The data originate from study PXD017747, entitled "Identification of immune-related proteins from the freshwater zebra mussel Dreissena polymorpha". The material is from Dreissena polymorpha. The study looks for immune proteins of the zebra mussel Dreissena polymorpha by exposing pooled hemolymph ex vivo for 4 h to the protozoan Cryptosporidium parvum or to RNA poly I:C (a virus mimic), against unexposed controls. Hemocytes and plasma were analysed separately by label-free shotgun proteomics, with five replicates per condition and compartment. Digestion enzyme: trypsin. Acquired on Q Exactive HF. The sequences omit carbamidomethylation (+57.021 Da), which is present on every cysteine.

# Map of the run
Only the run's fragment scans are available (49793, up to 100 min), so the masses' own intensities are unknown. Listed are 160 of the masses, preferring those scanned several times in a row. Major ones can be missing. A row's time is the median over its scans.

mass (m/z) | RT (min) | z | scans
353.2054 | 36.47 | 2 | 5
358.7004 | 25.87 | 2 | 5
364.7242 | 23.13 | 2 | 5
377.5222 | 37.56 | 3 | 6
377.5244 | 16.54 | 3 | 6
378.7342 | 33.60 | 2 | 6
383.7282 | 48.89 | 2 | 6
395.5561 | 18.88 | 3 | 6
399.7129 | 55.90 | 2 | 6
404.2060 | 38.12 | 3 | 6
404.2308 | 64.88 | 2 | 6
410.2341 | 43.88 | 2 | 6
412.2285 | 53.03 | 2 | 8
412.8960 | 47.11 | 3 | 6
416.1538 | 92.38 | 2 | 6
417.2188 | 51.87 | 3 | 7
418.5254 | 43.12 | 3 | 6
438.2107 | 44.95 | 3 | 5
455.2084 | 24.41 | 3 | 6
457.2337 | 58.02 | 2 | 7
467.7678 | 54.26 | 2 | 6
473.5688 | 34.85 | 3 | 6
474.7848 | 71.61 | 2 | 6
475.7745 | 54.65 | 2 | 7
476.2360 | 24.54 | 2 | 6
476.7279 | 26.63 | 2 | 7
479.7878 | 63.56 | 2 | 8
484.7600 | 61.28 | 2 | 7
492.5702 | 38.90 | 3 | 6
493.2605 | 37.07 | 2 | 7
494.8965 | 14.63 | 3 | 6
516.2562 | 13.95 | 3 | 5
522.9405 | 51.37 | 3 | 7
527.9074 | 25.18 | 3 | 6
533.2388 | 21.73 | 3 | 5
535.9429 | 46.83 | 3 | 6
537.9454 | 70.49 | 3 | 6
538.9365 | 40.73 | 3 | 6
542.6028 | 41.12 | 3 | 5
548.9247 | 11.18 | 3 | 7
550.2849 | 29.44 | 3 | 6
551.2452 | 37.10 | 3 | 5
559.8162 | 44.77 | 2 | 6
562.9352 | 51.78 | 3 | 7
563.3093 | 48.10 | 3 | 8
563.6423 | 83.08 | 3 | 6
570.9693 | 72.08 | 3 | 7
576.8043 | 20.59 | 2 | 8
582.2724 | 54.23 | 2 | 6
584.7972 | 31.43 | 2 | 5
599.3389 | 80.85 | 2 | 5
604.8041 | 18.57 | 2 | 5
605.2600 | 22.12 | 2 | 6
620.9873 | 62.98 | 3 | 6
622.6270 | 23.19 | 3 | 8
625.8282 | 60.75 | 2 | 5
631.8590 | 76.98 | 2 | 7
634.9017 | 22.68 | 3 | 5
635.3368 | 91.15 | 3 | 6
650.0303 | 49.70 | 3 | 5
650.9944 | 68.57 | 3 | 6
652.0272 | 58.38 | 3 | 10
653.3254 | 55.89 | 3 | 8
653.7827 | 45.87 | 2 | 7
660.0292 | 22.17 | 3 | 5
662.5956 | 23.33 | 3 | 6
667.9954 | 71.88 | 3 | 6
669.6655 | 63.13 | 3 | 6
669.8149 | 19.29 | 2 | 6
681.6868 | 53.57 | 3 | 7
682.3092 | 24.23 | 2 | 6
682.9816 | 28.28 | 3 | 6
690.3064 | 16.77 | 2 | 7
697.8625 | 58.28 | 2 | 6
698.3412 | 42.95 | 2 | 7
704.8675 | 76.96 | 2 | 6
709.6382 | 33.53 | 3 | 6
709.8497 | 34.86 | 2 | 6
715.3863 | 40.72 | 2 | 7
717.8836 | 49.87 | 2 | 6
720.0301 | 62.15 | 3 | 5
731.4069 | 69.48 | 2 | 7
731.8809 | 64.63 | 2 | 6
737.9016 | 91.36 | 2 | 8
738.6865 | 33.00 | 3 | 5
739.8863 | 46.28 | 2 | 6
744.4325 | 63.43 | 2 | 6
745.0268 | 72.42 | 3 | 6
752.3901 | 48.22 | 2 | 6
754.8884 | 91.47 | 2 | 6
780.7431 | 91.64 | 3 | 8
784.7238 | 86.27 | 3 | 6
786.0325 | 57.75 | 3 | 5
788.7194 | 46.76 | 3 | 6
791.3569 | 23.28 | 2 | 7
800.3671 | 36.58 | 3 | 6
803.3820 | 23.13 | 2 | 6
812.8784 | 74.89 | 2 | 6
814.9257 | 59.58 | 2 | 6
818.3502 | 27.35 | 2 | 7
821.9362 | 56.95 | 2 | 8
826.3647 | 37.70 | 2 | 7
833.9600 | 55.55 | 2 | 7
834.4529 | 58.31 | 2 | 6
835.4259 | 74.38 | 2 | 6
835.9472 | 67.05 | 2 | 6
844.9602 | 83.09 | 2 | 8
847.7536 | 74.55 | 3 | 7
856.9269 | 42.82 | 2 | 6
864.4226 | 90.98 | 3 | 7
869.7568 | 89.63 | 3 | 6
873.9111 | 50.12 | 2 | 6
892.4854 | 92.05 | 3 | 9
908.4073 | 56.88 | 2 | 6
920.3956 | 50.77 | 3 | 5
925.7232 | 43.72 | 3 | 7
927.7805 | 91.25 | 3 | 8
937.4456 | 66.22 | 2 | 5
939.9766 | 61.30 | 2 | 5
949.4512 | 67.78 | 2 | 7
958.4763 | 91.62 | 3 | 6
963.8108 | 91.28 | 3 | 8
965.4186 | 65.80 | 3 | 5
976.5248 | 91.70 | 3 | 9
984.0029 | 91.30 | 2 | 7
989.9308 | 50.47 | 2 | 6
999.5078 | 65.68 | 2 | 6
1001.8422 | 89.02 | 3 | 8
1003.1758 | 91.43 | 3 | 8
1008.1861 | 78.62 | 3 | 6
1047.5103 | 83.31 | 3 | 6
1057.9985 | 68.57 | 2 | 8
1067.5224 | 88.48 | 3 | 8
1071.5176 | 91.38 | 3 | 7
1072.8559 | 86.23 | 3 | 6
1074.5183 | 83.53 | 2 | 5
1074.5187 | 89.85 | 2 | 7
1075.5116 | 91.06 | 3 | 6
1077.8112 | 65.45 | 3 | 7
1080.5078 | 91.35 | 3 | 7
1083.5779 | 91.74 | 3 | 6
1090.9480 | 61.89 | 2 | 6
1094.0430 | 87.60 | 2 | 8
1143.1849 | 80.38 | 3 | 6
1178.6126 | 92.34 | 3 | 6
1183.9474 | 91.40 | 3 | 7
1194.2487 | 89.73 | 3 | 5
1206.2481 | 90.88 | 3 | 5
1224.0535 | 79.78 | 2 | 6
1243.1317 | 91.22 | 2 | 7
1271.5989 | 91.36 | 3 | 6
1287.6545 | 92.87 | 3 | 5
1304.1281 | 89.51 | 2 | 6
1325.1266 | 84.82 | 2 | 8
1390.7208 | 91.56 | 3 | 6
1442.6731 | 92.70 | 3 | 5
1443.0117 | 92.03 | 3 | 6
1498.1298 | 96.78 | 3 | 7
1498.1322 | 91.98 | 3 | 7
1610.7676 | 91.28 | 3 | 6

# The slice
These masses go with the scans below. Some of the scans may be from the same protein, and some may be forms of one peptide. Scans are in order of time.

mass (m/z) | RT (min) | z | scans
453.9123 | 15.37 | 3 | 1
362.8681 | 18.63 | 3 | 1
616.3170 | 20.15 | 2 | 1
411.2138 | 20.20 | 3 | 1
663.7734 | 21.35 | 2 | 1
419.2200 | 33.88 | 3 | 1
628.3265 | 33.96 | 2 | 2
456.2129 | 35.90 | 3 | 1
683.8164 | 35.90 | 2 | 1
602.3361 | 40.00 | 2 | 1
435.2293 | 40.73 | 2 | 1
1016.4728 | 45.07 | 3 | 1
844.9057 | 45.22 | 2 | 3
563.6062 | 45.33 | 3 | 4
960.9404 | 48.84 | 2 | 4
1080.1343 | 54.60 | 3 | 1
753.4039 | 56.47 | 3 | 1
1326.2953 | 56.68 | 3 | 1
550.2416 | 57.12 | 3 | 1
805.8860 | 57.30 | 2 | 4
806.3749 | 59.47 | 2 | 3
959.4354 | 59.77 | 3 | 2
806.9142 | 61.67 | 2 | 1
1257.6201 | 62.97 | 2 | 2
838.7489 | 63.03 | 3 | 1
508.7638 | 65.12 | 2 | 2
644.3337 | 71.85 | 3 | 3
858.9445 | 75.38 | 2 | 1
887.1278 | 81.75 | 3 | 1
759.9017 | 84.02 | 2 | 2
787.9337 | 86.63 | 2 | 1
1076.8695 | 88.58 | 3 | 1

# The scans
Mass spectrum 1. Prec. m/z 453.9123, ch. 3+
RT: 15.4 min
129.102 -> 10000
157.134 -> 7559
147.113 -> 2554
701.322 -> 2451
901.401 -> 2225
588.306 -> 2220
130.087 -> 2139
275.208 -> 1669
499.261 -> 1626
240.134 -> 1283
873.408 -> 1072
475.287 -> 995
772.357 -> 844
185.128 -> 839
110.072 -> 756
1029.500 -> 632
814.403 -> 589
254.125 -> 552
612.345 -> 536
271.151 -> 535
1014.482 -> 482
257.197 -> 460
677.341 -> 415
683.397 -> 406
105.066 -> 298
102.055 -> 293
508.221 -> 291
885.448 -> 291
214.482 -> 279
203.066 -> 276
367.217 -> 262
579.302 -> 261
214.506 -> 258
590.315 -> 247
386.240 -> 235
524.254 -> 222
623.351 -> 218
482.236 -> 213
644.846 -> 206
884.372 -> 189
Candidate: AINRLDSDAEKK, 0.99
Protein: Alpha-macroglobulin-like TED domain-containing protein (DPMN_178347, A0A9D4IMI4)
Ion assignments: y_1 (147.113); y_2 (275.208); y_4 (475.287); y_5 (590.315); y_6 (677.341); y_10++ (588.306); y_11++ (644.846); b_2 (185.128); b_8 (885.448); y_1-H2O (129.102); y_1-NH3 (130.087); y_2-H2O (257.197); y_3-H2O (386.240); y_10-H2O++ (579.302); a_2 (157.134); DS internal (203.066); NR internal (271.151); NRLD internal (499.261); immonium E (102.055)

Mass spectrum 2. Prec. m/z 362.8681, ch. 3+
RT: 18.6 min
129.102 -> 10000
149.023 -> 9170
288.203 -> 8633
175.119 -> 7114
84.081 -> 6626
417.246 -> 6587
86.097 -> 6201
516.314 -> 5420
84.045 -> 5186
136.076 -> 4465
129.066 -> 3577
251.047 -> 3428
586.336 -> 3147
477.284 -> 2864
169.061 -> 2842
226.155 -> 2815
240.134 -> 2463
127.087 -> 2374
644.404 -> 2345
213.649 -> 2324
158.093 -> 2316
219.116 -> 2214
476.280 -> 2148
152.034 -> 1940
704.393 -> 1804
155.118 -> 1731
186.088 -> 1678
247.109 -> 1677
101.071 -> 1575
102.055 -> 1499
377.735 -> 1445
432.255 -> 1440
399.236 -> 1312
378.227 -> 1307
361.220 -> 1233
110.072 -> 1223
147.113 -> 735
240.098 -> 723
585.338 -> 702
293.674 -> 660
Candidate: GQEQKVELR, 0.99
Protein: beta-N-acetylhexosaminidase (DPMN_001001, A0A9D4MGY9)
Ion assignments: y_1 (175.119); y_2 (288.203); y_3 (417.246); y_4 (516.314); y_5 (644.404); b_2 (186.088); y_3-H2O (399.236); y_6-H2O++ (377.735); y_6-NH3++ (378.227); b_2-NH3 (169.061); a_2 (158.093); immonium E-H2O (84.045); immonium K-NH3 (84.081); immonium L/I (86.097); immonium Q (101.071); immonium E (102.055)

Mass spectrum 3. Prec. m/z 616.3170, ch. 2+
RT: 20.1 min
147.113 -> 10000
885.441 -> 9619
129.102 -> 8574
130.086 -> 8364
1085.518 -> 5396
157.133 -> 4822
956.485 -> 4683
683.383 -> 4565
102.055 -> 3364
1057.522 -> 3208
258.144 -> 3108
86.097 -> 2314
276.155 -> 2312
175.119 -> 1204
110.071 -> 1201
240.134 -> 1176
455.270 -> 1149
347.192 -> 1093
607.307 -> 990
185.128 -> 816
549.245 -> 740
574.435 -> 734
Compared with scan 1, this peptide measures about 128.10 Da lighter. Shared peaks include scan 1's b_2, b_8 and y_1. Shifted by that mass: that scan's y_4 to 347.192 (y_3 here), y_6 to 549.245 (y_5 here).
Candidate: AINRLDSDAEK, 0.99
Protein: Alpha-macroglobulin-like TED domain-containing protein (DPMN_178347, A0A9D4IMI4)
Ion assignments: y_1 (147.113); y_2 (276.155); y_3 (347.192); y_5 (549.245); b_2 (185.128); b_4 (455.270); b_6 (683.383); b_8 (885.441); b_9 (956.485); b_10 (1085.518); y_1-H2O (129.102); y_1-NH3 (130.086); y_2-H2O (258.144); a_2 (157.133); a_10 (1057.522); prec-H2O++ (607.307); immonium L/I (86.097); immonium E (102.055)

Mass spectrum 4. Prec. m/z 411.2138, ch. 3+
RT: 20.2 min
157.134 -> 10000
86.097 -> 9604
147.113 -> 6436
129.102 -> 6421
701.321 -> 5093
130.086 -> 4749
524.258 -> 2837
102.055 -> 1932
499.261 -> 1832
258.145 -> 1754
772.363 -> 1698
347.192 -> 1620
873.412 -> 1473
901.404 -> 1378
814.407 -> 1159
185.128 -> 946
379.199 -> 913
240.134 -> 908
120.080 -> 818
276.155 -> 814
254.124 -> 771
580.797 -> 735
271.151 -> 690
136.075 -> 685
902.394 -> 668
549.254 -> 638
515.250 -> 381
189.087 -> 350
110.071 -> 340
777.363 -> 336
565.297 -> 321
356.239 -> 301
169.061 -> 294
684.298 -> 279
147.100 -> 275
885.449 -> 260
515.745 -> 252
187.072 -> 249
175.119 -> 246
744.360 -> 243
Same neutral mass as scan 3, in a different charge state and at about the same time. The peaks in common include that scan's b_2, b_8, y_1, y_2, y_3 and y_5.
Candidate: AINRLDSDAEK, 0.99
Protein: Alpha-macroglobulin-like TED domain-containing protein (DPMN_178347, A0A9D4IMI4)
Ion assignments: y_1 (147.113); y_2 (276.155); y_3 (347.192); y_5 (549.254); y_7 (777.363); y_9++ (524.258); y_10++ (580.797); b_2 (185.128); b_8 (885.449); y_1-H2O (129.102); y_1-NH3 (130.086); y_2-H2O (258.145); y_9-H2O++ (515.250); y_9-NH3++ (515.745); a_2 (157.134); DA internal (187.072); NR internal (271.151); NRLD internal (499.261); immonium L/I (86.097); immonium E (102.055)

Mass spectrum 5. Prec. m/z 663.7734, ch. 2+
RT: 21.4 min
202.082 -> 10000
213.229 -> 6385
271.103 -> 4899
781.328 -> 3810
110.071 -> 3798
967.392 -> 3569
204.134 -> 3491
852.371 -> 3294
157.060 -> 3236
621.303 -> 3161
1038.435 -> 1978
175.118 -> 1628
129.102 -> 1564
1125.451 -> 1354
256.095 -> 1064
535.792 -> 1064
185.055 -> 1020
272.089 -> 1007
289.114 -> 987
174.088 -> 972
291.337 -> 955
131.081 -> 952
Candidate: SNSADACGCSLGK, 0.99
Protein: C1q domain-containing protein (DPMN_138167, A0A9D4G6T6)
Ion assignments: y_2 (204.134); y_6 (621.303); y_7 (781.328); y_8 (852.371); y_9 (967.392); y_10 (1038.435); y_11 (1125.451); b_2 (202.082); b_3 (289.114); y_1-H2O (129.102); b_2-NH3 (185.055); b_3-H2O (271.103); b_3-NH3 (272.089); a_2 (174.088)

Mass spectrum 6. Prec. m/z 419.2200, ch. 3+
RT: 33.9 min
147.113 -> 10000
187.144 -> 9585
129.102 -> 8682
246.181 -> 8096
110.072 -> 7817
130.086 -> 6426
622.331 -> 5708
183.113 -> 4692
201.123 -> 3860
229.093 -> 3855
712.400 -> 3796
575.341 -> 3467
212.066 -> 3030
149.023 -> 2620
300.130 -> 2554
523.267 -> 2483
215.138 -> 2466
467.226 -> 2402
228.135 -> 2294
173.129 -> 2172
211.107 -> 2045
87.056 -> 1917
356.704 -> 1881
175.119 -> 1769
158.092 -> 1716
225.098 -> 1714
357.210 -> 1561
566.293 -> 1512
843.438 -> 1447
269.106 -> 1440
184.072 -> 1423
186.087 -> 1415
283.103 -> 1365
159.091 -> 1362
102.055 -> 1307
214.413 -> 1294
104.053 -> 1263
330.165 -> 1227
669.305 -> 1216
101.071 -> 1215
Candidate: LNNAM[Oxidation]HALEVK, 0.55; else LNNAMH[Oxidation]ALEVK, 0.35
Protein: C1q domain-containing protein (DPMN_192711, A0A9D3Y575)
Ion assignments for the first candidate: y_1 (147.113); y_2 (246.181); y_7 (843.438); b_2 (228.135); y_1-H2O (129.102); y_1-NH3 (130.086); y_3-H2O (357.210); b_2-NH3 (211.107); NNA internal (300.130); immonium N (87.056); immonium E (102.055); immonium M (104.053); immonium H (110.072)

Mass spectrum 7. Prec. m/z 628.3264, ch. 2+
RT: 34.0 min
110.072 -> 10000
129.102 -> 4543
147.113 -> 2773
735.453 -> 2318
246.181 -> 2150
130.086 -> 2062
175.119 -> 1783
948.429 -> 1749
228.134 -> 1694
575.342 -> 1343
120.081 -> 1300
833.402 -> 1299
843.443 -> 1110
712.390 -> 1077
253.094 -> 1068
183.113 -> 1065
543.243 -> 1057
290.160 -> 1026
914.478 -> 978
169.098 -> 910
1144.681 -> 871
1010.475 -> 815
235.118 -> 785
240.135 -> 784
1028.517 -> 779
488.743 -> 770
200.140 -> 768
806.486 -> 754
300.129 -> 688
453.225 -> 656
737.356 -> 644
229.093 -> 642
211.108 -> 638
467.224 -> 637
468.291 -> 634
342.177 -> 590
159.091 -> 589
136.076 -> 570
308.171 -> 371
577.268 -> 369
Candidate: LNNAM[Oxidation]HALEVK, 0.98
Protein: C1q domain-containing protein (DPMN_192711, A0A9D3Y575)
Ion assignments: y_1 (147.113); y_2 (246.181); y_7 (843.443); y_8 (914.478); y_9 (1028.517); b_2 (228.134); b_3 (342.177); b_9 (1010.475); y_1-H2O (129.102); y_1-NH3 (130.086); b_2-NH3 (211.108); a_2 (200.140); NN internal (229.093); NNA internal (300.129); immonium H (110.072)

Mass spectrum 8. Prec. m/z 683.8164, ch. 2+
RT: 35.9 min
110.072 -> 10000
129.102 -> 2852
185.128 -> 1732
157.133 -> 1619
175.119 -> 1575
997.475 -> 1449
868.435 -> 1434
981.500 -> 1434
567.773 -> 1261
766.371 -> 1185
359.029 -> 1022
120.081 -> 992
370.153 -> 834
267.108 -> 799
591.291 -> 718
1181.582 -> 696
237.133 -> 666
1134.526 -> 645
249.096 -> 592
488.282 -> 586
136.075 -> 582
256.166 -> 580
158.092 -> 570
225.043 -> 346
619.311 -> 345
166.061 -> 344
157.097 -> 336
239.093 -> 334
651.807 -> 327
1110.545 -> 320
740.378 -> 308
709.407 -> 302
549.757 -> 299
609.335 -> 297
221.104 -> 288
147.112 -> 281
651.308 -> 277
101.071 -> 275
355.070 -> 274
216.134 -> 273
Candidate: TMHEQMFVTSR, 0.99
Protein: Uncharacterized protein (DPMN_184266, A0A9D4I679)
Ion assignments: y_1 (175.119); y_5 (609.335); y_6 (740.378); y_7 (868.435); y_8 (997.475); y_9 (1134.526); y_9++ (567.773); b_3 (370.153); y_1-NH3 (158.092); HE-H2O internal (249.096); HE internal (267.108); immonium Q (101.071); immonium H (110.072); immonium F (120.081)

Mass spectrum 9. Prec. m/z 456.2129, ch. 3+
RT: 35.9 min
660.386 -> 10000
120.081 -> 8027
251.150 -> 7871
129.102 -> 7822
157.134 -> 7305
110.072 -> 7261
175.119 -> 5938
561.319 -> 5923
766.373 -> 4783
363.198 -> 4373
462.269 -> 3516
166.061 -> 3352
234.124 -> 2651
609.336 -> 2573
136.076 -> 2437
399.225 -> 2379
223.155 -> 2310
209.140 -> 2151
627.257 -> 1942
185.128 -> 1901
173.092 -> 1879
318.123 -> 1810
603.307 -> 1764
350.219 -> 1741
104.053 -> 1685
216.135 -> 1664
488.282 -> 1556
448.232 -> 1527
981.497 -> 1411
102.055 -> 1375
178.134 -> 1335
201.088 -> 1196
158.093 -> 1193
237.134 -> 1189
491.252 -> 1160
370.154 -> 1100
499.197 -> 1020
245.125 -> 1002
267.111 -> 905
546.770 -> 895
Same neutral mass as scan 8, at another charge and at about the same time. Shared peaks include scan 8's b_3, y_1 and y_5.
Candidate: TMHEQMFVTSR, 0.99
Protein: Uncharacterized protein (DPMN_184266, A0A9D4I679)
Ion assignments: y_1 (175.119); y_3 (363.198); y_4 (462.269); y_5 (609.336); b_3 (370.154); b_4 (499.197); b_5 (627.257); y_1-NH3 (158.093); y_2-NH3 (245.125); immonium E (102.055); immonium M (104.053); immonium H (110.072); immonium F (120.081)

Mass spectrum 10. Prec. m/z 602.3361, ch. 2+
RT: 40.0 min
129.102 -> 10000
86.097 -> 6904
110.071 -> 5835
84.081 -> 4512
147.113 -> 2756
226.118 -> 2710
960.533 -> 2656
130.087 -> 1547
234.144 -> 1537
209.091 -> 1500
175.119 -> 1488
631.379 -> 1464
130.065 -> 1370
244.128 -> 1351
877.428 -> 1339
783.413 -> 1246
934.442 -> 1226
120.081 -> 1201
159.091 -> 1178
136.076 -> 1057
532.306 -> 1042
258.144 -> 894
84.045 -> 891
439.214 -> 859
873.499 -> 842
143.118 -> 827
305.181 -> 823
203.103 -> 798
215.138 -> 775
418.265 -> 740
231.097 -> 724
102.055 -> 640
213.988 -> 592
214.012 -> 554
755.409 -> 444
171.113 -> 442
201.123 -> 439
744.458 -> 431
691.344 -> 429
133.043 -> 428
Candidate: DKSELVNLASK, 0.90
Protein: Uncharacterized protein (DPMN_184266, A0A9D4I679)
Ion assignments: y_1 (147.113); y_2 (234.144); y_3 (305.181); y_4 (418.265); y_5 (532.306); y_6 (631.379); y_7 (744.458); y_8 (873.499); y_9 (960.533); b_2 (244.128); y_1-H2O (129.102); y_1-NH3 (130.087); y_5-NH3++ (258.144); b_2-H2O (226.118); immonium E-H2O (84.045); immonium K-NH3 (84.081); immonium L/I (86.097); immonium E (102.055)

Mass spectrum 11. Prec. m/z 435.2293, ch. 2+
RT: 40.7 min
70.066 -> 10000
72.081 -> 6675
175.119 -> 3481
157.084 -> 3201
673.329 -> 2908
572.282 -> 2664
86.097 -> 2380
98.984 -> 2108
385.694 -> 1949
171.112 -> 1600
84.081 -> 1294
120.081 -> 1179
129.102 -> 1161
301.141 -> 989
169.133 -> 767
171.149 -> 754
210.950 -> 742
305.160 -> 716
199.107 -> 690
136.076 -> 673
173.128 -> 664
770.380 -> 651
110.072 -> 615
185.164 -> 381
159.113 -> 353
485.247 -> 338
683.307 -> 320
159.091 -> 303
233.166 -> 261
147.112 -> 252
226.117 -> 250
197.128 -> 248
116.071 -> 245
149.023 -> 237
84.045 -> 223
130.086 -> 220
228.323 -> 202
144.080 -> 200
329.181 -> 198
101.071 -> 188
Candidate: VPTSYFR, 0.98
Protein: C1q domain-containing protein (DPMN_132873, A0A9D4FUL3)
Ion assignments: y_1 (175.119); y_3 (485.247); y_4 (572.282); y_5 (673.329); y_6 (770.380); y_6++ (385.694); b_2 (197.128); y_2-NH3 (305.160); a_2 (169.133); PT-CO internal (171.112); PT internal (199.107); immonium P (70.066); immonium V (72.081); immonium F (120.081); immonium Y (136.076)

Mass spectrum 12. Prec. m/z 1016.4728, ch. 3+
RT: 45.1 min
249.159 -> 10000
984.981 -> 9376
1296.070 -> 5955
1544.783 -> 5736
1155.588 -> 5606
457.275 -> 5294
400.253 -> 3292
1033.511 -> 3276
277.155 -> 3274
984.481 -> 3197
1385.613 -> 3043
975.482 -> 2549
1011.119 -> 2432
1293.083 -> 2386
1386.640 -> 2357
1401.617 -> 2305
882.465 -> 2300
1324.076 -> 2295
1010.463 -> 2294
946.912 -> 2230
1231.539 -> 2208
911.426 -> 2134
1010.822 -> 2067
Candidate: not identified

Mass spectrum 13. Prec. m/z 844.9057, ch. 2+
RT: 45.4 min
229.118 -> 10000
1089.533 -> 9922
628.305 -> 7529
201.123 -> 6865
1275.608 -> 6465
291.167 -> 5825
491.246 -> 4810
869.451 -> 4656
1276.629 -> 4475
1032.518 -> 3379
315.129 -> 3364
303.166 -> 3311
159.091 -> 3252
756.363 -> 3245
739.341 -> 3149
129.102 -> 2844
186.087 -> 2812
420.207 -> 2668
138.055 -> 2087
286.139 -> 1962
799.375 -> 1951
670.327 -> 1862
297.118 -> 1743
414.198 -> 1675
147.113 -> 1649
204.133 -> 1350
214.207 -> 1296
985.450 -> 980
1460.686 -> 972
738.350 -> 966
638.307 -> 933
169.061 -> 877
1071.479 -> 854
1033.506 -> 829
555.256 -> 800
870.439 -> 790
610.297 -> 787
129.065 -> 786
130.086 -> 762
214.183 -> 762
Candidate: VEGQWGYIQHAESGK, 0.99
Protein: Uncharacterized protein (DPMN_089093, A0A9D4KVR5)
Ion assignments: y_1 (147.113); y_2 (204.133); y_3 (291.167); y_4 (420.207); y_5 (491.246); y_6 (628.305); y_7 (756.363); y_8 (869.451); y_9 (1032.518); y_10 (1089.533); y_11 (1275.608); y_11++ (638.307); y_13 (1460.686); b_2 (229.118); b_3 (286.139); b_4 (414.198); y_1-H2O (129.102); y_1-NH3 (130.086); y_6-H2O (610.297); y_7-H2O (738.350); y_7-NH3 (739.341); a_2 (201.123); GQ internal (186.087); EGQ-H2O internal (297.118); EGQ internal (315.129); immonium W (159.091)

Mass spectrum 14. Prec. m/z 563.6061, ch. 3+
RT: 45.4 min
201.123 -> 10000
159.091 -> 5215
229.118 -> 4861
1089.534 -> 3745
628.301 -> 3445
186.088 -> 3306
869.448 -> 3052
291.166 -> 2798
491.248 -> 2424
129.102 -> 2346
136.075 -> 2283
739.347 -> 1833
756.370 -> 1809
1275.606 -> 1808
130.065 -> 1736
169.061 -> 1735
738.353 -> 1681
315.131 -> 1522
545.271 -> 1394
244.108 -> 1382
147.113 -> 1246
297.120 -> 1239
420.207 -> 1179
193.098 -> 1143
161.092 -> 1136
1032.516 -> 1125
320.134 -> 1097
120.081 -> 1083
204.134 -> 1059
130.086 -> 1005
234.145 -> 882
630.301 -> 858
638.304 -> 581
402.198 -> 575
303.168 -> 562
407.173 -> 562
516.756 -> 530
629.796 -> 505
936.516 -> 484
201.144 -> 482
Same neutral mass as scan 13, in a different charge state and at about the same time. Recurring here: that scan's y_5, y_6, y_7, y_8, y_9, y_10, y_11 and y_11++.
Candidate: VEGQWGYIQHAESGK, 0.99
Protein: Uncharacterized protein (DPMN_089093, A0A9D4KVR5)
Ion assignments: y_1 (147.113); y_2 (204.134); y_3 (291.166); y_4 (420.207); y_5 (491.248); y_6 (628.301); y_7 (756.370); y_8 (869.448); y_9 (1032.516); y_9++ (516.756); y_10 (1089.534); y_10++ (545.271); y_11 (1275.606); y_11++ (638.304); b_2 (229.118); y_1-H2O (129.102); y_1-NH3 (130.086); y_4-H2O (402.198); y_7-H2O (738.353); y_7-NH3 (739.347); y_11-NH3++ (629.796); a_2 (201.123); GQ internal (186.088); WG internal (244.108); EGQ-H2O internal (297.120); EGQ internal (315.131); WGY internal (407.173); immonium Y (136.075); immonium W (159.091)

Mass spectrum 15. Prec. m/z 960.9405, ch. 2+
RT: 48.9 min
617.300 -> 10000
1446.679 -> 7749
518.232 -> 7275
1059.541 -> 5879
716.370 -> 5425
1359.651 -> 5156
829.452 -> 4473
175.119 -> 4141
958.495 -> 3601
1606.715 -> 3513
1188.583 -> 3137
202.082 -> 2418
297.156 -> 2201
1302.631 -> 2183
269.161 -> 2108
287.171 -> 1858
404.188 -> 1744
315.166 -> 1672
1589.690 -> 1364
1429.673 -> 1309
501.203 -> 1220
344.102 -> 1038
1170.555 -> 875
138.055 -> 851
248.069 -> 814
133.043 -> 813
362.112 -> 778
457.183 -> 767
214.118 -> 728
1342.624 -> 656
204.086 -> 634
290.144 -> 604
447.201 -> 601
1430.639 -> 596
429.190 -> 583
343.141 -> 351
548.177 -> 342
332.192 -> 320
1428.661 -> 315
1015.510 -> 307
Candidate: GGSLCSGNETELVVNNDR, 0.99
Protein: Uncharacterized protein (DPMN_089093, A0A9D4KVR5)
Ion assignments: y_1 (175.119); y_2 (290.144); y_3 (404.188); y_4 (518.232); y_5 (617.300); y_6 (716.370); y_7 (829.452); y_8 (958.495); y_9 (1059.541); y_10 (1188.583); y_11 (1302.631); y_12 (1359.651); y_13 (1446.679); y_14 (1606.715); b_3 (202.082); b_4 (315.166); y_4-NH3 (501.203); y_12-NH3 (1342.624); y_13-H2O (1428.661); y_14-NH3 (1589.690); b_4-H2O (297.156); b_5-H2O (457.183); a_4 (287.171); VN internal (214.118); CS internal (248.069); immonium C(cam) (133.043)

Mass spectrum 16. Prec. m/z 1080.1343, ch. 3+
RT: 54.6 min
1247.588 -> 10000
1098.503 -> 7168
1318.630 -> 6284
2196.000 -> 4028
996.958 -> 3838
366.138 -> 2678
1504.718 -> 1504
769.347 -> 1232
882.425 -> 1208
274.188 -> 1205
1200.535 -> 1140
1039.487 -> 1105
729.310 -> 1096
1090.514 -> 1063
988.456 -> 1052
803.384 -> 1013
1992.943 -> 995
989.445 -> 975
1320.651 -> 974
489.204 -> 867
Candidate: unidentified

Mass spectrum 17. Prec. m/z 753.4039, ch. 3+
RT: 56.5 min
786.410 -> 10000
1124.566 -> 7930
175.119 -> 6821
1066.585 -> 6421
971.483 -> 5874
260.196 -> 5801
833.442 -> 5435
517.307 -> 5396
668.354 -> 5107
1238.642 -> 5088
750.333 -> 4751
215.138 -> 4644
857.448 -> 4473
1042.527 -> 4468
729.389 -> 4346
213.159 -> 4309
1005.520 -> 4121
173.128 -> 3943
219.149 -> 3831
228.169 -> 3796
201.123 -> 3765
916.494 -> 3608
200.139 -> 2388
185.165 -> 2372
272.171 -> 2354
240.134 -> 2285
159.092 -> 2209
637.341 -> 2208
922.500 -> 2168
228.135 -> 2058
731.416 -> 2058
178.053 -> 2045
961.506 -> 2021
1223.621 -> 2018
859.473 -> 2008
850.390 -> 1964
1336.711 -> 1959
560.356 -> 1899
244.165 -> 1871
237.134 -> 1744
Candidate: IVVQAEPNAPPVANAGPDQTIR selected as M+1, 0.90
Protein: Uncharacterized protein (DPMN_184266, A0A9D4I679)
Ion assignments: y_1 (175.119); y_4 (517.307); y_6 (729.389); y_7 (786.410); y_8 (857.448); y_9 (971.483); y_10 (1042.527); y_12 (1238.642); y_13++ (668.354); b_2 (213.159); b_9 (922.500); y_11-NH3 (1124.566); a_2 (185.165); VQ-CO internal (200.139); TI internal (215.138); VQ internal (228.135)

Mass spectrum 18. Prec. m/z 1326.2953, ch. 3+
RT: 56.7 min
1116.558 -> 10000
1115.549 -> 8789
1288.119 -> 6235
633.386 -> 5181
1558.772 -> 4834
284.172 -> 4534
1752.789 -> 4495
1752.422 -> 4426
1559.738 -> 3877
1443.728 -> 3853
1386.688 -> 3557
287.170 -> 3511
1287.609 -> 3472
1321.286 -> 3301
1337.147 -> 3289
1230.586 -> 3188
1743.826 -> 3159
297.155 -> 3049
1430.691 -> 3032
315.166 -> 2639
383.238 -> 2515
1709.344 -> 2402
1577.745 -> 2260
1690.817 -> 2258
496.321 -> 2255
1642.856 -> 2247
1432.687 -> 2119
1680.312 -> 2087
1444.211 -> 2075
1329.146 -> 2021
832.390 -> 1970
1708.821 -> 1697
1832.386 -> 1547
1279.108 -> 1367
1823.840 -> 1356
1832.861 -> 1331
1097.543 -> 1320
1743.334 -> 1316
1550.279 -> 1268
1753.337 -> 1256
Candidate: GGSLCSGNETELVVNNDRQQGALFSLDACNHHLVHK, 0.90
Protein: Uncharacterized protein (DPMN_089093, A0A9D4KVR5)
Ion assignments: y_2 (284.172); y_3 (383.238); y_4 (496.321); y_5 (633.386); y_9 (1115.549); y_10 (1230.586); y_12 (1430.691); y_13 (1577.745); y_14 (1690.817); y_22++ (1287.609); y_23++ (1337.147); y_24++ (1386.688); b_4 (315.166); y_13-H2O (1559.738); y_22-NH3++ (1279.108); y_31-NH3++ (1743.334); b_4-H2O (297.155); a_4 (287.170); y_9 isotope (1116.558); y_22++ isotope (1288.119); y_31-NH3++ isotope (1743.826)

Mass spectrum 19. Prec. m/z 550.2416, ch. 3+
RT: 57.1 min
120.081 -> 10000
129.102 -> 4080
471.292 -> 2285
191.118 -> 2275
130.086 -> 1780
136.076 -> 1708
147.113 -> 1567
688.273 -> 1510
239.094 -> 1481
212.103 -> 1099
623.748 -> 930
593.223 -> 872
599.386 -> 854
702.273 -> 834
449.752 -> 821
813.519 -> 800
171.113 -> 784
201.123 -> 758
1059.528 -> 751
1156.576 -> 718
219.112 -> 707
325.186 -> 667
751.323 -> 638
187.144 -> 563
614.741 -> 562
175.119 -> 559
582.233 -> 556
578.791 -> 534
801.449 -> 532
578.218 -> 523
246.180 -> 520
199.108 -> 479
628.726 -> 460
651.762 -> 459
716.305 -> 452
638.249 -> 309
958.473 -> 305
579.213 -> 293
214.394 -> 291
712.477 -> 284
Candidate: FAFVSPCNANQEVK and a calcium ion in place of two protons (+37.947 Da), position not fixed by the fragments, 0.40
Protein: Uncharacterized protein (DPMN_089093, A0A9D4KVR5), if the peptide is right
Ion assignments: y_1 (147.113); y_2 (246.180); y_13++ (751.323); b_2 (219.112); y_1-H2O (129.102); y_1-NH3 (130.086); y_5-NH3 (638.249); a_2 (191.118); immonium F (120.081)

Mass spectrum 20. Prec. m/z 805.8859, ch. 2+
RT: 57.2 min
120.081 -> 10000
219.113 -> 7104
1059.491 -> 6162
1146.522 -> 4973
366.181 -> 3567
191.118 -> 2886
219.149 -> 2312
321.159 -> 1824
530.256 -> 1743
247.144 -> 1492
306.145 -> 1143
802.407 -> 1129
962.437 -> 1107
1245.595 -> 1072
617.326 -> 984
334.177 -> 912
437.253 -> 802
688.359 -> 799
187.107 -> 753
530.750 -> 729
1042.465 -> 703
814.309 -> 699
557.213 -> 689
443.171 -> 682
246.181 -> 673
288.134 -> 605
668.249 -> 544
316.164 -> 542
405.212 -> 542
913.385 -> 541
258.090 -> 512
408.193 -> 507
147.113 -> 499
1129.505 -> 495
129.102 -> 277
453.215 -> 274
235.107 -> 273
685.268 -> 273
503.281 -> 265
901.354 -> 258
Candidate: FAFVSPCNANQEVK, 0.99
Protein: Uncharacterized protein (DPMN_089093, A0A9D4KVR5)
Ion assignments: y_1 (147.113); y_2 (246.181); y_4 (503.281); y_5 (617.326); y_6 (688.359); y_7 (802.407); y_8 (962.437); y_9 (1059.491); y_10 (1146.522); y_11 (1245.595); b_2 (219.113); b_3 (366.181); y_1-H2O (129.102); y_9-NH3 (1042.465); y_10-NH3 (1129.505); a_2 (191.118); VS internal (187.107); FV-CO internal (219.149); FV internal (247.144); PC internal (258.090); FVS-H2O internal (316.164); FVS internal (334.177); AFVS internal (405.212); PCNA internal (443.171); PCNAN internal (557.213); PCNANQ internal (685.268); immonium F (120.081)

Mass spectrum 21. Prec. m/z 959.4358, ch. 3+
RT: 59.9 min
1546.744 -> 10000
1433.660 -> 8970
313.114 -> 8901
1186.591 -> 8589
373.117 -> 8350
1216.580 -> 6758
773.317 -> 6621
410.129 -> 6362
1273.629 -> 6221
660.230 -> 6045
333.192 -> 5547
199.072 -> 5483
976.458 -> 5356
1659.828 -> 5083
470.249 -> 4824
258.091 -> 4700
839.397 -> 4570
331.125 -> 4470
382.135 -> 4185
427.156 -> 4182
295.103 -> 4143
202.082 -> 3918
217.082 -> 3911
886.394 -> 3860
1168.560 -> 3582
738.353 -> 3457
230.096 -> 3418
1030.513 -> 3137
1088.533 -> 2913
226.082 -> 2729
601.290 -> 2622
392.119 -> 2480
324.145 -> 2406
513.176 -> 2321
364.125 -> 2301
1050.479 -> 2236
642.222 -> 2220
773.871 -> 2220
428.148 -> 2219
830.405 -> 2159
Candidate: GGSENPCDGTEIILCSPIHTHMHWK, 0.99
Protein: Uncharacterized protein (DPMN_089093, A0A9D4KVR5)
Ion assignments: y_2 (333.192); y_3 (470.249); y_4 (601.290); y_5 (738.353); y_6 (839.397); y_7 (976.458); y_9 (1186.591); y_10 (1273.629); y_11 (1433.660); y_12 (1546.744); y_12++ (773.871); y_13 (1659.828); y_13++ (830.405); y_17++ (1030.513); y_20++ (1216.580); b_3 (202.082); b_4 (331.125); b_4-H2O (313.114); b_5-H2O (427.156); b_5-NH3 (428.148); SE-H2O internal (199.072); SE internal (217.082); PC-CO internal (230.096); PC internal (258.091); HW internal (324.145); PCD internal (373.117); PCDGTE internal (660.230)

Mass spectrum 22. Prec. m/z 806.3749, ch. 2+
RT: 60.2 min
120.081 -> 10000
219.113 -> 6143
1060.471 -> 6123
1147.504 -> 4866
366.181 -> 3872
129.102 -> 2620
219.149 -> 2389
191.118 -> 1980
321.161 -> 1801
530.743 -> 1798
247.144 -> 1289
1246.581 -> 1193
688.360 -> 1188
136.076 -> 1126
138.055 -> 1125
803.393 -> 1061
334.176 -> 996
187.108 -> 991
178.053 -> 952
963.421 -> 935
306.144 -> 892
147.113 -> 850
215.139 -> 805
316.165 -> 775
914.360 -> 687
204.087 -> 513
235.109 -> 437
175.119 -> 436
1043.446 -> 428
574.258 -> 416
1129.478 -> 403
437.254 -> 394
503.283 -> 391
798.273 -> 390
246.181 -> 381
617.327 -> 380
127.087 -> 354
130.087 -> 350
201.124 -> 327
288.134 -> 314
Relative to scan 20, this peptide measures about 0.98 Da heavier. The peaks in common include scan 20's b_2, b_3, y_1, y_2, y_4, y_5 and y_6. Shifted by that mass: that scan's y_7 to 803.393, y_8 to 963.421, y_9 to 1060.471, y_10 to 1147.504, y_11 to 1246.581.
Candidate: FAFVSPCN[Deamidated]ANQEVK, 0.99
Protein: Uncharacterized protein (DPMN_089093, A0A9D4KVR5)
Ion assignments: y_1 (147.113); y_2 (246.181); y_4 (503.283); y_5 (617.327); y_6 (688.360); y_7 (803.393); y_8 (963.421); y_9 (1060.471); y_9++ (530.743); y_10 (1147.504); y_10++ (574.258); y_11 (1246.581); b_2 (219.113); b_3 (366.181); y_1-H2O (129.102); y_1-NH3 (130.087); y_9-NH3 (1043.446); a_2 (191.118); VS internal (187.108); FV-CO internal (219.149); FV internal (247.144); FVS-H2O internal (316.165); FVS internal (334.176); immonium F (120.081)

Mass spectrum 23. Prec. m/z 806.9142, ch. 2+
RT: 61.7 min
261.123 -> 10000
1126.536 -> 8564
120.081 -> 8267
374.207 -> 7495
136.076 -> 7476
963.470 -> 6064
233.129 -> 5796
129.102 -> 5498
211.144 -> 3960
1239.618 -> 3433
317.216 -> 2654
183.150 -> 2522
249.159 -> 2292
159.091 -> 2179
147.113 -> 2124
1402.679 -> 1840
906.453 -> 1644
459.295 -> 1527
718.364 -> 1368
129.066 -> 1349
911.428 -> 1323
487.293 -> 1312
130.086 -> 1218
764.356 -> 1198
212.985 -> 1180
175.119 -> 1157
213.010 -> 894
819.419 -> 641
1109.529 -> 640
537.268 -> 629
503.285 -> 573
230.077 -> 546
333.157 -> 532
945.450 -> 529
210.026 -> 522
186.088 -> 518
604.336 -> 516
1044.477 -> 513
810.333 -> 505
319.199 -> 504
Candidate: IPYIYGSTNTADGLK, 0.99
Protein: Uncharacterized protein (DPMN_184266, A0A9D4I679)
Ion assignments: y_1 (147.113); y_3 (317.216); y_5 (503.285); y_6 (604.336); y_7 (718.364); y_8 (819.419); y_9 (906.453); y_10 (963.470); y_11 (1126.536); y_12 (1239.618); y_13 (1402.679); b_2 (211.144); b_3 (374.207); b_4 (487.293); y_1-H2O (129.102); y_1-NH3 (130.086); y_10-H2O (945.450); a_2 (183.150); a_4 (459.295); PY-CO internal (233.129); PY internal (261.123); PYIY internal (537.268); immonium Y (136.076)

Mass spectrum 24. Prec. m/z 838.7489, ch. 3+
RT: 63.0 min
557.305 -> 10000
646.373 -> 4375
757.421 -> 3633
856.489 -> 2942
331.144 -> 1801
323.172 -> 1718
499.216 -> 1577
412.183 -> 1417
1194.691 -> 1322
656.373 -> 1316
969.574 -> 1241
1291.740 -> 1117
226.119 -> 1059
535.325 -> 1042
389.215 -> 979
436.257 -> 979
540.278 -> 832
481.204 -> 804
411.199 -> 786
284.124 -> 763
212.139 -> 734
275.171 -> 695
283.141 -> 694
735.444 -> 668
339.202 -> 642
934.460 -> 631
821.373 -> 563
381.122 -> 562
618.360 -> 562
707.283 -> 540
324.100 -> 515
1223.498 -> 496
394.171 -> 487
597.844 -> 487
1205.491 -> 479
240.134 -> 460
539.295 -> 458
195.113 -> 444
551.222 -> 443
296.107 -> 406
Candidate: GLCYGSSPGEQSPPQLVTVPANGAK, 0.40
Ion assignments: y_3 (275.171); y_4 (389.215); y_4++ (195.113); y_6 (557.305); y_7 (656.373); y_8 (757.421); y_9 (856.489); y_10 (969.574); y_12 (1194.691); y_12++ (597.844); y_13 (1291.740); y_13++ (646.373); b_3 (331.144); b_12 (1223.498); y_6-NH3 (540.278); b_7-H2O (707.283); b_12-H2O (1205.491); PQ internal (226.119); PAN internal (283.141); PGE internal (284.124); CY-CO internal (296.107); PPQ internal (323.172); CY internal (324.100); PQL internal (339.202); CYG internal (381.122); PANGA internal (411.199); PGEQ internal (412.183); PPQL internal (436.257); PGEQS internal (499.216); PPQLV internal (535.325)

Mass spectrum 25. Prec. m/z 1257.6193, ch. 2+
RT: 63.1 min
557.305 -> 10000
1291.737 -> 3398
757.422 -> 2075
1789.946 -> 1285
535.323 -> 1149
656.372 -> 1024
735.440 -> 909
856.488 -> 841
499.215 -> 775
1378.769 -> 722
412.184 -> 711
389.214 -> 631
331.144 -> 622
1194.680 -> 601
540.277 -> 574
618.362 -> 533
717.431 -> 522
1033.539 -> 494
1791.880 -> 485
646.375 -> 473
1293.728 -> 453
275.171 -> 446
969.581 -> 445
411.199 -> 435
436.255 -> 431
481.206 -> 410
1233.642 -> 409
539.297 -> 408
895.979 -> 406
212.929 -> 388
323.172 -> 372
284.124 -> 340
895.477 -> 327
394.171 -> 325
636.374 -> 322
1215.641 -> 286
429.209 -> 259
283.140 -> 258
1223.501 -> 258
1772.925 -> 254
Candidate: GLCYGSSPGEQSPPQLVTVPANGAK, 0.75
Ion assignments: y_3 (275.171); y_4 (389.214); y_6 (557.305); y_7 (656.372); y_8 (757.422); y_9 (856.488); y_10 (969.581); y_12 (1194.680); y_13 (1291.737); y_13++ (646.375); y_14 (1378.769); y_18 (1789.946); y_18++ (895.477); b_3 (331.144); b_12 (1223.501); y_6-NH3 (540.277); y_18-NH3 (1772.925); PAN internal (283.140); PGE internal (284.124); PPQ internal (323.172); PANGA internal (411.199); PGEQ internal (412.184); PPQL internal (436.255); PGEQS internal (499.215); PPQLV internal (535.323); PPQLVT internal (636.374); y_18++ isotope (895.979)

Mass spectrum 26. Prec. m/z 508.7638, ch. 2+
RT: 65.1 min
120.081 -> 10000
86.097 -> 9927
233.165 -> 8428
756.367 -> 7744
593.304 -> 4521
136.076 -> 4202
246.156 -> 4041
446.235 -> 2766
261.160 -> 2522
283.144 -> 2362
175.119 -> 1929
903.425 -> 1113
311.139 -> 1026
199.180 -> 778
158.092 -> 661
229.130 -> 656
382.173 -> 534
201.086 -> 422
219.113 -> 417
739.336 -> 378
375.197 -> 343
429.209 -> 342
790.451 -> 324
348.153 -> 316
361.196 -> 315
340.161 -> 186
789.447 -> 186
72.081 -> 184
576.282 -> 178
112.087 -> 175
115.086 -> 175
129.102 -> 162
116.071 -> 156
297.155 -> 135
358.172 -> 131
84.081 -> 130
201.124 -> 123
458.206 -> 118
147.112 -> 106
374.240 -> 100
Candidate: LFYFAEAR, 0.99
Protein: Uncharacterized protein (DPMN_027814, A0A9D4LU82)
Ion assignments: y_1 (175.119); y_2 (246.156); y_3 (375.197); y_4 (446.235); y_5 (593.304); y_5++ (297.155); y_6 (756.367); b_2 (261.160); y_1-NH3 (158.092); y_2-NH3 (229.130); y_3-NH3 (358.172); y_4-NH3 (429.209); y_5-NH3 (576.282); y_6-NH3 (739.336); a_2 (233.165); AE internal (201.086); FA internal (219.113); FY-CO internal (283.144); FY internal (311.139); FAE internal (348.153); YFA internal (382.173); FYF internal (458.206); immonium L/I (86.097); immonium R-NH3 (112.087); immonium F (120.081); immonium Y (136.076)

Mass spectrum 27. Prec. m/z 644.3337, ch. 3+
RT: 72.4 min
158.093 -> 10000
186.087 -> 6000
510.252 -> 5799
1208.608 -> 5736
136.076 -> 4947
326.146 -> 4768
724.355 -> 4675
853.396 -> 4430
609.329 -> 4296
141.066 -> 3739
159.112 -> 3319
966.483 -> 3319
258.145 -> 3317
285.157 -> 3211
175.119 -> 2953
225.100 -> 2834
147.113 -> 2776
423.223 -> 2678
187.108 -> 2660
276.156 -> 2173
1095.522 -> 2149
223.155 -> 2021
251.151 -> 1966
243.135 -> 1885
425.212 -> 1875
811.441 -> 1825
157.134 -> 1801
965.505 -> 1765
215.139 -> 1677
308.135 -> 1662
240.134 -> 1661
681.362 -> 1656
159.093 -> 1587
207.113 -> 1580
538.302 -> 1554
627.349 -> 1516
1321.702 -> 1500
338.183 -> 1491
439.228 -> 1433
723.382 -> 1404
Candidate: NAVTSHILEIEDVSFEK, 0.90
Protein: Neurotransmitter-gated ion-channel ligand-binding domain-containing protein (DPMN_069914, A0A9D4BVA7)
Ion assignments: y_1 (147.113); y_2 (276.156); y_3 (423.223); y_4 (510.252); y_5 (609.329); y_6 (724.355); y_7 (853.396); y_8 (966.483); y_9 (1095.522); y_10 (1208.608); y_11 (1321.702); b_2 (186.087); b_3 (285.157); b_7 (723.382); b_9 (965.505); y_2-H2O (258.145); a_2 (158.093); VS-CO internal (159.112); VS internal (187.108); LE-CO internal (215.139); HI-CO internal (223.155); SH internal (225.100); LE internal (243.135); HI internal (251.151); TSH-H2O internal (308.135); TSH internal (326.146); SHI internal (338.183); VTSH internal (425.212); TSHI internal (439.228)

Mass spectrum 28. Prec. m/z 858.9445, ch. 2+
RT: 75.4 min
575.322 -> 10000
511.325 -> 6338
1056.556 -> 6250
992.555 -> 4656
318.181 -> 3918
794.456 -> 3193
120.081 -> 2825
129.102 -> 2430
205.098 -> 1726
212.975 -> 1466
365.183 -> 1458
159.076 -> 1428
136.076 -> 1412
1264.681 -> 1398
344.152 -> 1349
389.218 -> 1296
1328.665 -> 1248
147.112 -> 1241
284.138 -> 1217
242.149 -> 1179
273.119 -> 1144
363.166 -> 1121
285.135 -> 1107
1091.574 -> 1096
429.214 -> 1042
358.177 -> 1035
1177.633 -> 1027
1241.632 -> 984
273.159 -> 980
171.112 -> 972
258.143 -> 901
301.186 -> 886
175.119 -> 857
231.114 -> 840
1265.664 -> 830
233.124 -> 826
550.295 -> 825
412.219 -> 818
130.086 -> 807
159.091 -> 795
Candidate: FGIASGQPTPWPLM[Oxidation]AK, 0.99
Protein: beta-N-acetylhexosaminidase (DPMN_001001, A0A9D4MGY9)
Ion assignments: y_1 (147.112); y_3 (365.183); y_5 (575.322); y_9 (1056.556); y_11 (1241.632); y_12 (1328.665); b_2 (205.098); b_3 (318.181); b_4 (389.218); y_1-H2O (129.102); y_1-NH3 (130.086); y_3-CH4SO (301.186); y_5-CH4SO (511.325); y_7-CH4SO (794.456); y_9-CH4SO (992.555); y_11-CH4SO (1177.633); AS internal (159.076); GI internal (171.112); GIA internal (242.149); SGQ internal (273.119); PW internal (284.138); PLM[Oxidation] internal (358.177); PLM[Oxidation]A internal (429.214); immonium F (120.081); immonium W (159.091)

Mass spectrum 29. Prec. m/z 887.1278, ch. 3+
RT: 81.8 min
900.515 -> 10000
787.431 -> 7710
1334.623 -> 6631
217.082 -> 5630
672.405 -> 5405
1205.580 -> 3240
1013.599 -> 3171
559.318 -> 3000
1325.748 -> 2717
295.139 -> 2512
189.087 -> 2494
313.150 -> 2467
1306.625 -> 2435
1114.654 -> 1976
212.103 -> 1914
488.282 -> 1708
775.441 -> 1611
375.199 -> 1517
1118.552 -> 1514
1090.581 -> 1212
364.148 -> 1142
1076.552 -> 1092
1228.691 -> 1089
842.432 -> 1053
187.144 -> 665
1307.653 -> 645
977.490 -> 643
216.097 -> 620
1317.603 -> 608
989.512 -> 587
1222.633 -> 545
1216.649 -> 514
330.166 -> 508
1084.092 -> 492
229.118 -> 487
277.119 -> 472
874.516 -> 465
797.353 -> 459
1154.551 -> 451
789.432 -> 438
Candidate: SEFENTLRVEEPNTLIDLALAER, 0.99
Protein: beta-N-acetylhexosaminidase (DPMN_001001, A0A9D4MGY9)
Ion assignments: y_3 (375.199); y_4 (488.282); y_5 (559.318); y_6 (672.405); y_7 (787.431); y_8 (900.515); y_9 (1013.599); y_10 (1114.654); y_11 (1228.691); y_12 (1325.748); y_19++ (1084.092); b_2 (217.082); b_3 (364.148); b_10 (1205.580); b_11 (1334.623); b_11-NH3 (1317.603); a_2 (189.087); a_11 (1306.625); PN internal (212.103); NT internal (216.097); VE internal (229.118); EF internal (277.119); PNT-H2O internal (295.139); PNT internal (313.150)

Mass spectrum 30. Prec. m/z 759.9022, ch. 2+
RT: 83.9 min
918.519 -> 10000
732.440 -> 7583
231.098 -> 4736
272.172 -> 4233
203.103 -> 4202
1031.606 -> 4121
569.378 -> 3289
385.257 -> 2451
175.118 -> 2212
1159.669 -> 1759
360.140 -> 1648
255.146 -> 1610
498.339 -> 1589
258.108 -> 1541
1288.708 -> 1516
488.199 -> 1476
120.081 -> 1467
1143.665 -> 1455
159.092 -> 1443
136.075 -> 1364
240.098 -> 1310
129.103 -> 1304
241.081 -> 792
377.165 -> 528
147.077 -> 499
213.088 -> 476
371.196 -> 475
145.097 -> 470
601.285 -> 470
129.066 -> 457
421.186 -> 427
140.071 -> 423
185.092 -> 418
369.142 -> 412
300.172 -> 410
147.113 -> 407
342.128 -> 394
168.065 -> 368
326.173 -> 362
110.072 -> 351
Candidate: TEEQLWYALLPR, 0.99
Protein: beta-N-acetylhexosaminidase (DPMN_001001, A0A9D4MGY9)
Ion assignments: y_1 (175.118); y_2 (272.172); y_3 (385.257); y_4 (498.339); y_5 (569.378); y_6 (732.440); y_7 (918.519); y_8 (1031.606); y_9 (1159.669); y_10 (1288.708); b_2 (231.098); b_3 (360.140); b_4 (488.199); b_5 (601.285); y_2-NH3 (255.146); b_2-H2O (213.088); b_3-H2O (342.128); a_2 (203.103); EQ-H2O internal (240.098); EQ internal (258.108); LW internal (300.172); EQL internal (371.196); WYA internal (421.186); immonium Y (136.075); immonium W (159.092)

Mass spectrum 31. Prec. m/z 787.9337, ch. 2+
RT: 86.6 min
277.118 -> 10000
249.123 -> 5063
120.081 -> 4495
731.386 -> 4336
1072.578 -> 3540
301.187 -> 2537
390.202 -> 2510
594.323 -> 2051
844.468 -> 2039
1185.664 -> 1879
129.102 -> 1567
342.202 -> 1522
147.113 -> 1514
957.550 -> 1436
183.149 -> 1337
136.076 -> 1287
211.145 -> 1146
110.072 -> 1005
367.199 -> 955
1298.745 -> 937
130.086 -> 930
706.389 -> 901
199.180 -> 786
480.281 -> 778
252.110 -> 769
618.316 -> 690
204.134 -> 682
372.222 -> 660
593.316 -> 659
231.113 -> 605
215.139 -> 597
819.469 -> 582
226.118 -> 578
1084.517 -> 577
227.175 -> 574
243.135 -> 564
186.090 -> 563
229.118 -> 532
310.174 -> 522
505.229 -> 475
Candidate: FELLDLIHNLGYK, 0.99
Protein: beta-N-acetylhexosaminidase (DPMN_001001, A0A9D4MGY9)
Ion assignments: y_1 (147.113); y_2 (310.174); y_3 (367.199); y_4 (480.281); y_5 (594.323); y_8 (957.550); y_9 (1072.578); y_10 (1185.664); y_11 (1298.745); b_2 (277.118); b_3 (390.202); b_5 (618.316); y_1-H2O (129.102); y_1-NH3 (130.086); a_2 (249.123); LL-CO internal (199.180); EL-CO internal (215.139); LL internal (227.175); LD internal (229.118); EL internal (243.135); HN internal (252.110); LLD internal (342.202); immonium H (110.072); immonium F (120.081); immonium Y (136.076)

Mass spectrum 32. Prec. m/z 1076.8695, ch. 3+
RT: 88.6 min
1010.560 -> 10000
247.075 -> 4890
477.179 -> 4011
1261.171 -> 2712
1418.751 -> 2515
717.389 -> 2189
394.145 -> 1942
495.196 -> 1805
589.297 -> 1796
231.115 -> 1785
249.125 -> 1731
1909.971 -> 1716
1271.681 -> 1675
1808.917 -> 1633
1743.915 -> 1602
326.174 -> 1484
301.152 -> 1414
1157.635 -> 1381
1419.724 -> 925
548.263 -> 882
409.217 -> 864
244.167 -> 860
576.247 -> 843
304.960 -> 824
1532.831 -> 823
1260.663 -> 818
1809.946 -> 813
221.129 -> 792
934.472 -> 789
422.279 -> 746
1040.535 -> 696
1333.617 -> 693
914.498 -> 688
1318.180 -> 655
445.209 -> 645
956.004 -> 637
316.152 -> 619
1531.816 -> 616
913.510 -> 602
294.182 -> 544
Candidate: DMFTVDPITEGITGGYLFNFPPVKGQEQK, 0.99
Protein: beta-N-acetylhexosaminidase (DPMN_001001, A0A9D4MGY9)
Ion assignments: y_5 (589.297); y_6 (717.389); y_8 (913.510); y_9 (1010.560); y_10 (1157.635); y_11 (1271.681); y_12 (1418.751); y_13 (1531.816); y_16 (1808.917); y_17 (1909.971); y_19++ (1040.535); y_23++ (1260.663); y_24++ (1318.180); b_2 (247.075); b_3 (394.145); b_4 (495.196); b_4-H2O (477.179); b_5-H2O (576.247); FT-CO internal (221.129); FT-H2O internal (231.115); FT internal (249.125); PPV internal (294.182); TVD internal (316.152); DPI internal (326.174); PPVK internal (422.279); y_13 isotope (1532.831)

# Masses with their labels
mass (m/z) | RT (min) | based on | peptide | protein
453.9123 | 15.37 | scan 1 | AINRLDSDAEKK | Alpha-macroglobulin-like TED domain-containing protein (A0A9D4IMI4)
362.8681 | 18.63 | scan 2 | GQEQKVELR | beta-N-acetylhexosaminidase (A0A9D4MGY9)
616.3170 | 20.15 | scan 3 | AINRLDSDAEK | Alpha-macroglobulin-like TED domain-containing protein (A0A9D4IMI4)
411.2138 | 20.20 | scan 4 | AINRLDSDAEK | Alpha-macroglobulin-like TED domain-containing protein (A0A9D4IMI4)
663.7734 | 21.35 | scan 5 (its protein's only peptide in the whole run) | SNSADACGCSLGK | C1q domain-containing protein (A0A9D4G6T6) (rests on one peptide)
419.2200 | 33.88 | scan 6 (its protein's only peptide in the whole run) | LNNAM[Oxidation]HALEVK (site uncertain) | C1q domain-containing protein (A0A9D3Y575) (rests on one peptide)
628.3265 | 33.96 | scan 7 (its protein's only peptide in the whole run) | LNNAM[Oxidation]HALEVK | C1q domain-containing protein (A0A9D3Y575) (rests on one peptide)
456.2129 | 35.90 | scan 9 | TMHEQMFVTSR | Uncharacterized protein (A0A9D4I679)
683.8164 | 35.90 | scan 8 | TMHEQMFVTSR | Uncharacterized protein (A0A9D4I679)
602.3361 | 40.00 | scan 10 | DKSELVNLASK | Uncharacterized protein (A0A9D4I679)
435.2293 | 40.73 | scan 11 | VPTSYFR | C1q domain-containing protein (A0A9D4FUL3)
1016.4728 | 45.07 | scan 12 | unlabelled | -
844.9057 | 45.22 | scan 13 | VEGQWGYIQHAESGK | Uncharacterized protein (A0A9D4KVR5)
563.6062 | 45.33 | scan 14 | VEGQWGYIQHAESGK | Uncharacterized protein (A0A9D4KVR5)
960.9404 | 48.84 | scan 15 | GGSLCSGNETELVVNNDR | Uncharacterized protein (A0A9D4KVR5)
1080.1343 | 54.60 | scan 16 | unlabelled | -
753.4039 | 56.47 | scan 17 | IVVQAEPNAPPVANAGPDQTIR selected as M+1 | Uncharacterized protein (A0A9D4I679)
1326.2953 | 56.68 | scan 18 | GGSLCSGNETELVVNNDRQQGALFSLDACNHHLVHK | Uncharacterized protein (A0A9D4KVR5)
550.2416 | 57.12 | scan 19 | FAFVSPCNANQEVK, carrying a calcium ion in place of two protons (+37.947 Da) at an undetermined site (only a guess) | Uncharacterized protein (A0A9D4KVR5), if the peptide is right
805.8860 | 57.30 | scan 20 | FAFVSPCNANQEVK | Uncharacterized protein (A0A9D4KVR5)
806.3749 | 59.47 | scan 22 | FAFVSPCN[Deamidated]ANQEVK | Uncharacterized protein (A0A9D4KVR5)
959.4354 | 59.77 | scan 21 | GGSENPCDGTEIILCSPIHTHMHWK | Uncharacterized protein (A0A9D4KVR5)
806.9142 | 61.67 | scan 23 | IPYIYGSTNTADGLK | Uncharacterized protein (A0A9D4I679)
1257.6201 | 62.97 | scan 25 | GLCYGSSPGEQSPPQLVTVPANGAK (uncertain) | -
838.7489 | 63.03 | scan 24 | GLCYGSSPGEQSPPQLVTVPANGAK (only a guess) | -
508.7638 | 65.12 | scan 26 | LFYFAEAR | Uncharacterized protein (A0A9D4LU82)
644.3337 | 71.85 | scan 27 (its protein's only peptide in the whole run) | NAVTSHILEIEDVSFEK | Neurotransmitter-gated ion-channel ligand-binding domain-containing protein (A0A9D4BVA7) (rests on one peptide)
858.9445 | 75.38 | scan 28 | FGIASGQPTPWPLM[Oxidation]AK | beta-N-acetylhexosaminidase (A0A9D4MGY9)
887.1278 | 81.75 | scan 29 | SEFENTLRVEEPNTLIDLALAER | beta-N-acetylhexosaminidase (A0A9D4MGY9)
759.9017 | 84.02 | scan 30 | TEEQLWYALLPR | beta-N-acetylhexosaminidase (A0A9D4MGY9)
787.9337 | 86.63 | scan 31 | FELLDLIHNLGYK | beta-N-acetylhexosaminidase (A0A9D4MGY9)
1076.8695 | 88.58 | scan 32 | DMFTVDPITEGITGGYLFNFPPVKGQEQK | beta-N-acetylhexosaminidase (A0A9D4MGY9)

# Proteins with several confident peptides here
- Scans 1, 3 and 4: 2 peptides of Alpha-macroglobulin-like TED domain-containing protein (DPMN_178347, A0A9D4IMI4). These scans cover residues 39-50 of its 69 residues.
- Scans 2, 28, 29, 30, 31 and 32: 6 peptides of beta-N-acetylhexosaminidase (DPMN_001001, A0A9D4MGY9). These scans cover residues 788-799, 811-833, 840-852, 875-890 and 913-945 of its 995 residues.
- Scans 8, 9, 10, 17 and 23: 4 peptides of Uncharacterized protein (DPMN_184266, A0A9D4I679). These scans cover residues 428-438, 1134-1144, 2173-2187 and 2867-2888 of its 3539 residues.
- Scans 13, 14, 15, 18, 20, 21 and 22: 5 peptides of Uncharacterized protein (DPMN_089093, A0A9D4KVR5). These scans cover residues 20-44, 48-62, 68-103 and 135-148 of its 150 residues. Scan 19 may belong here too.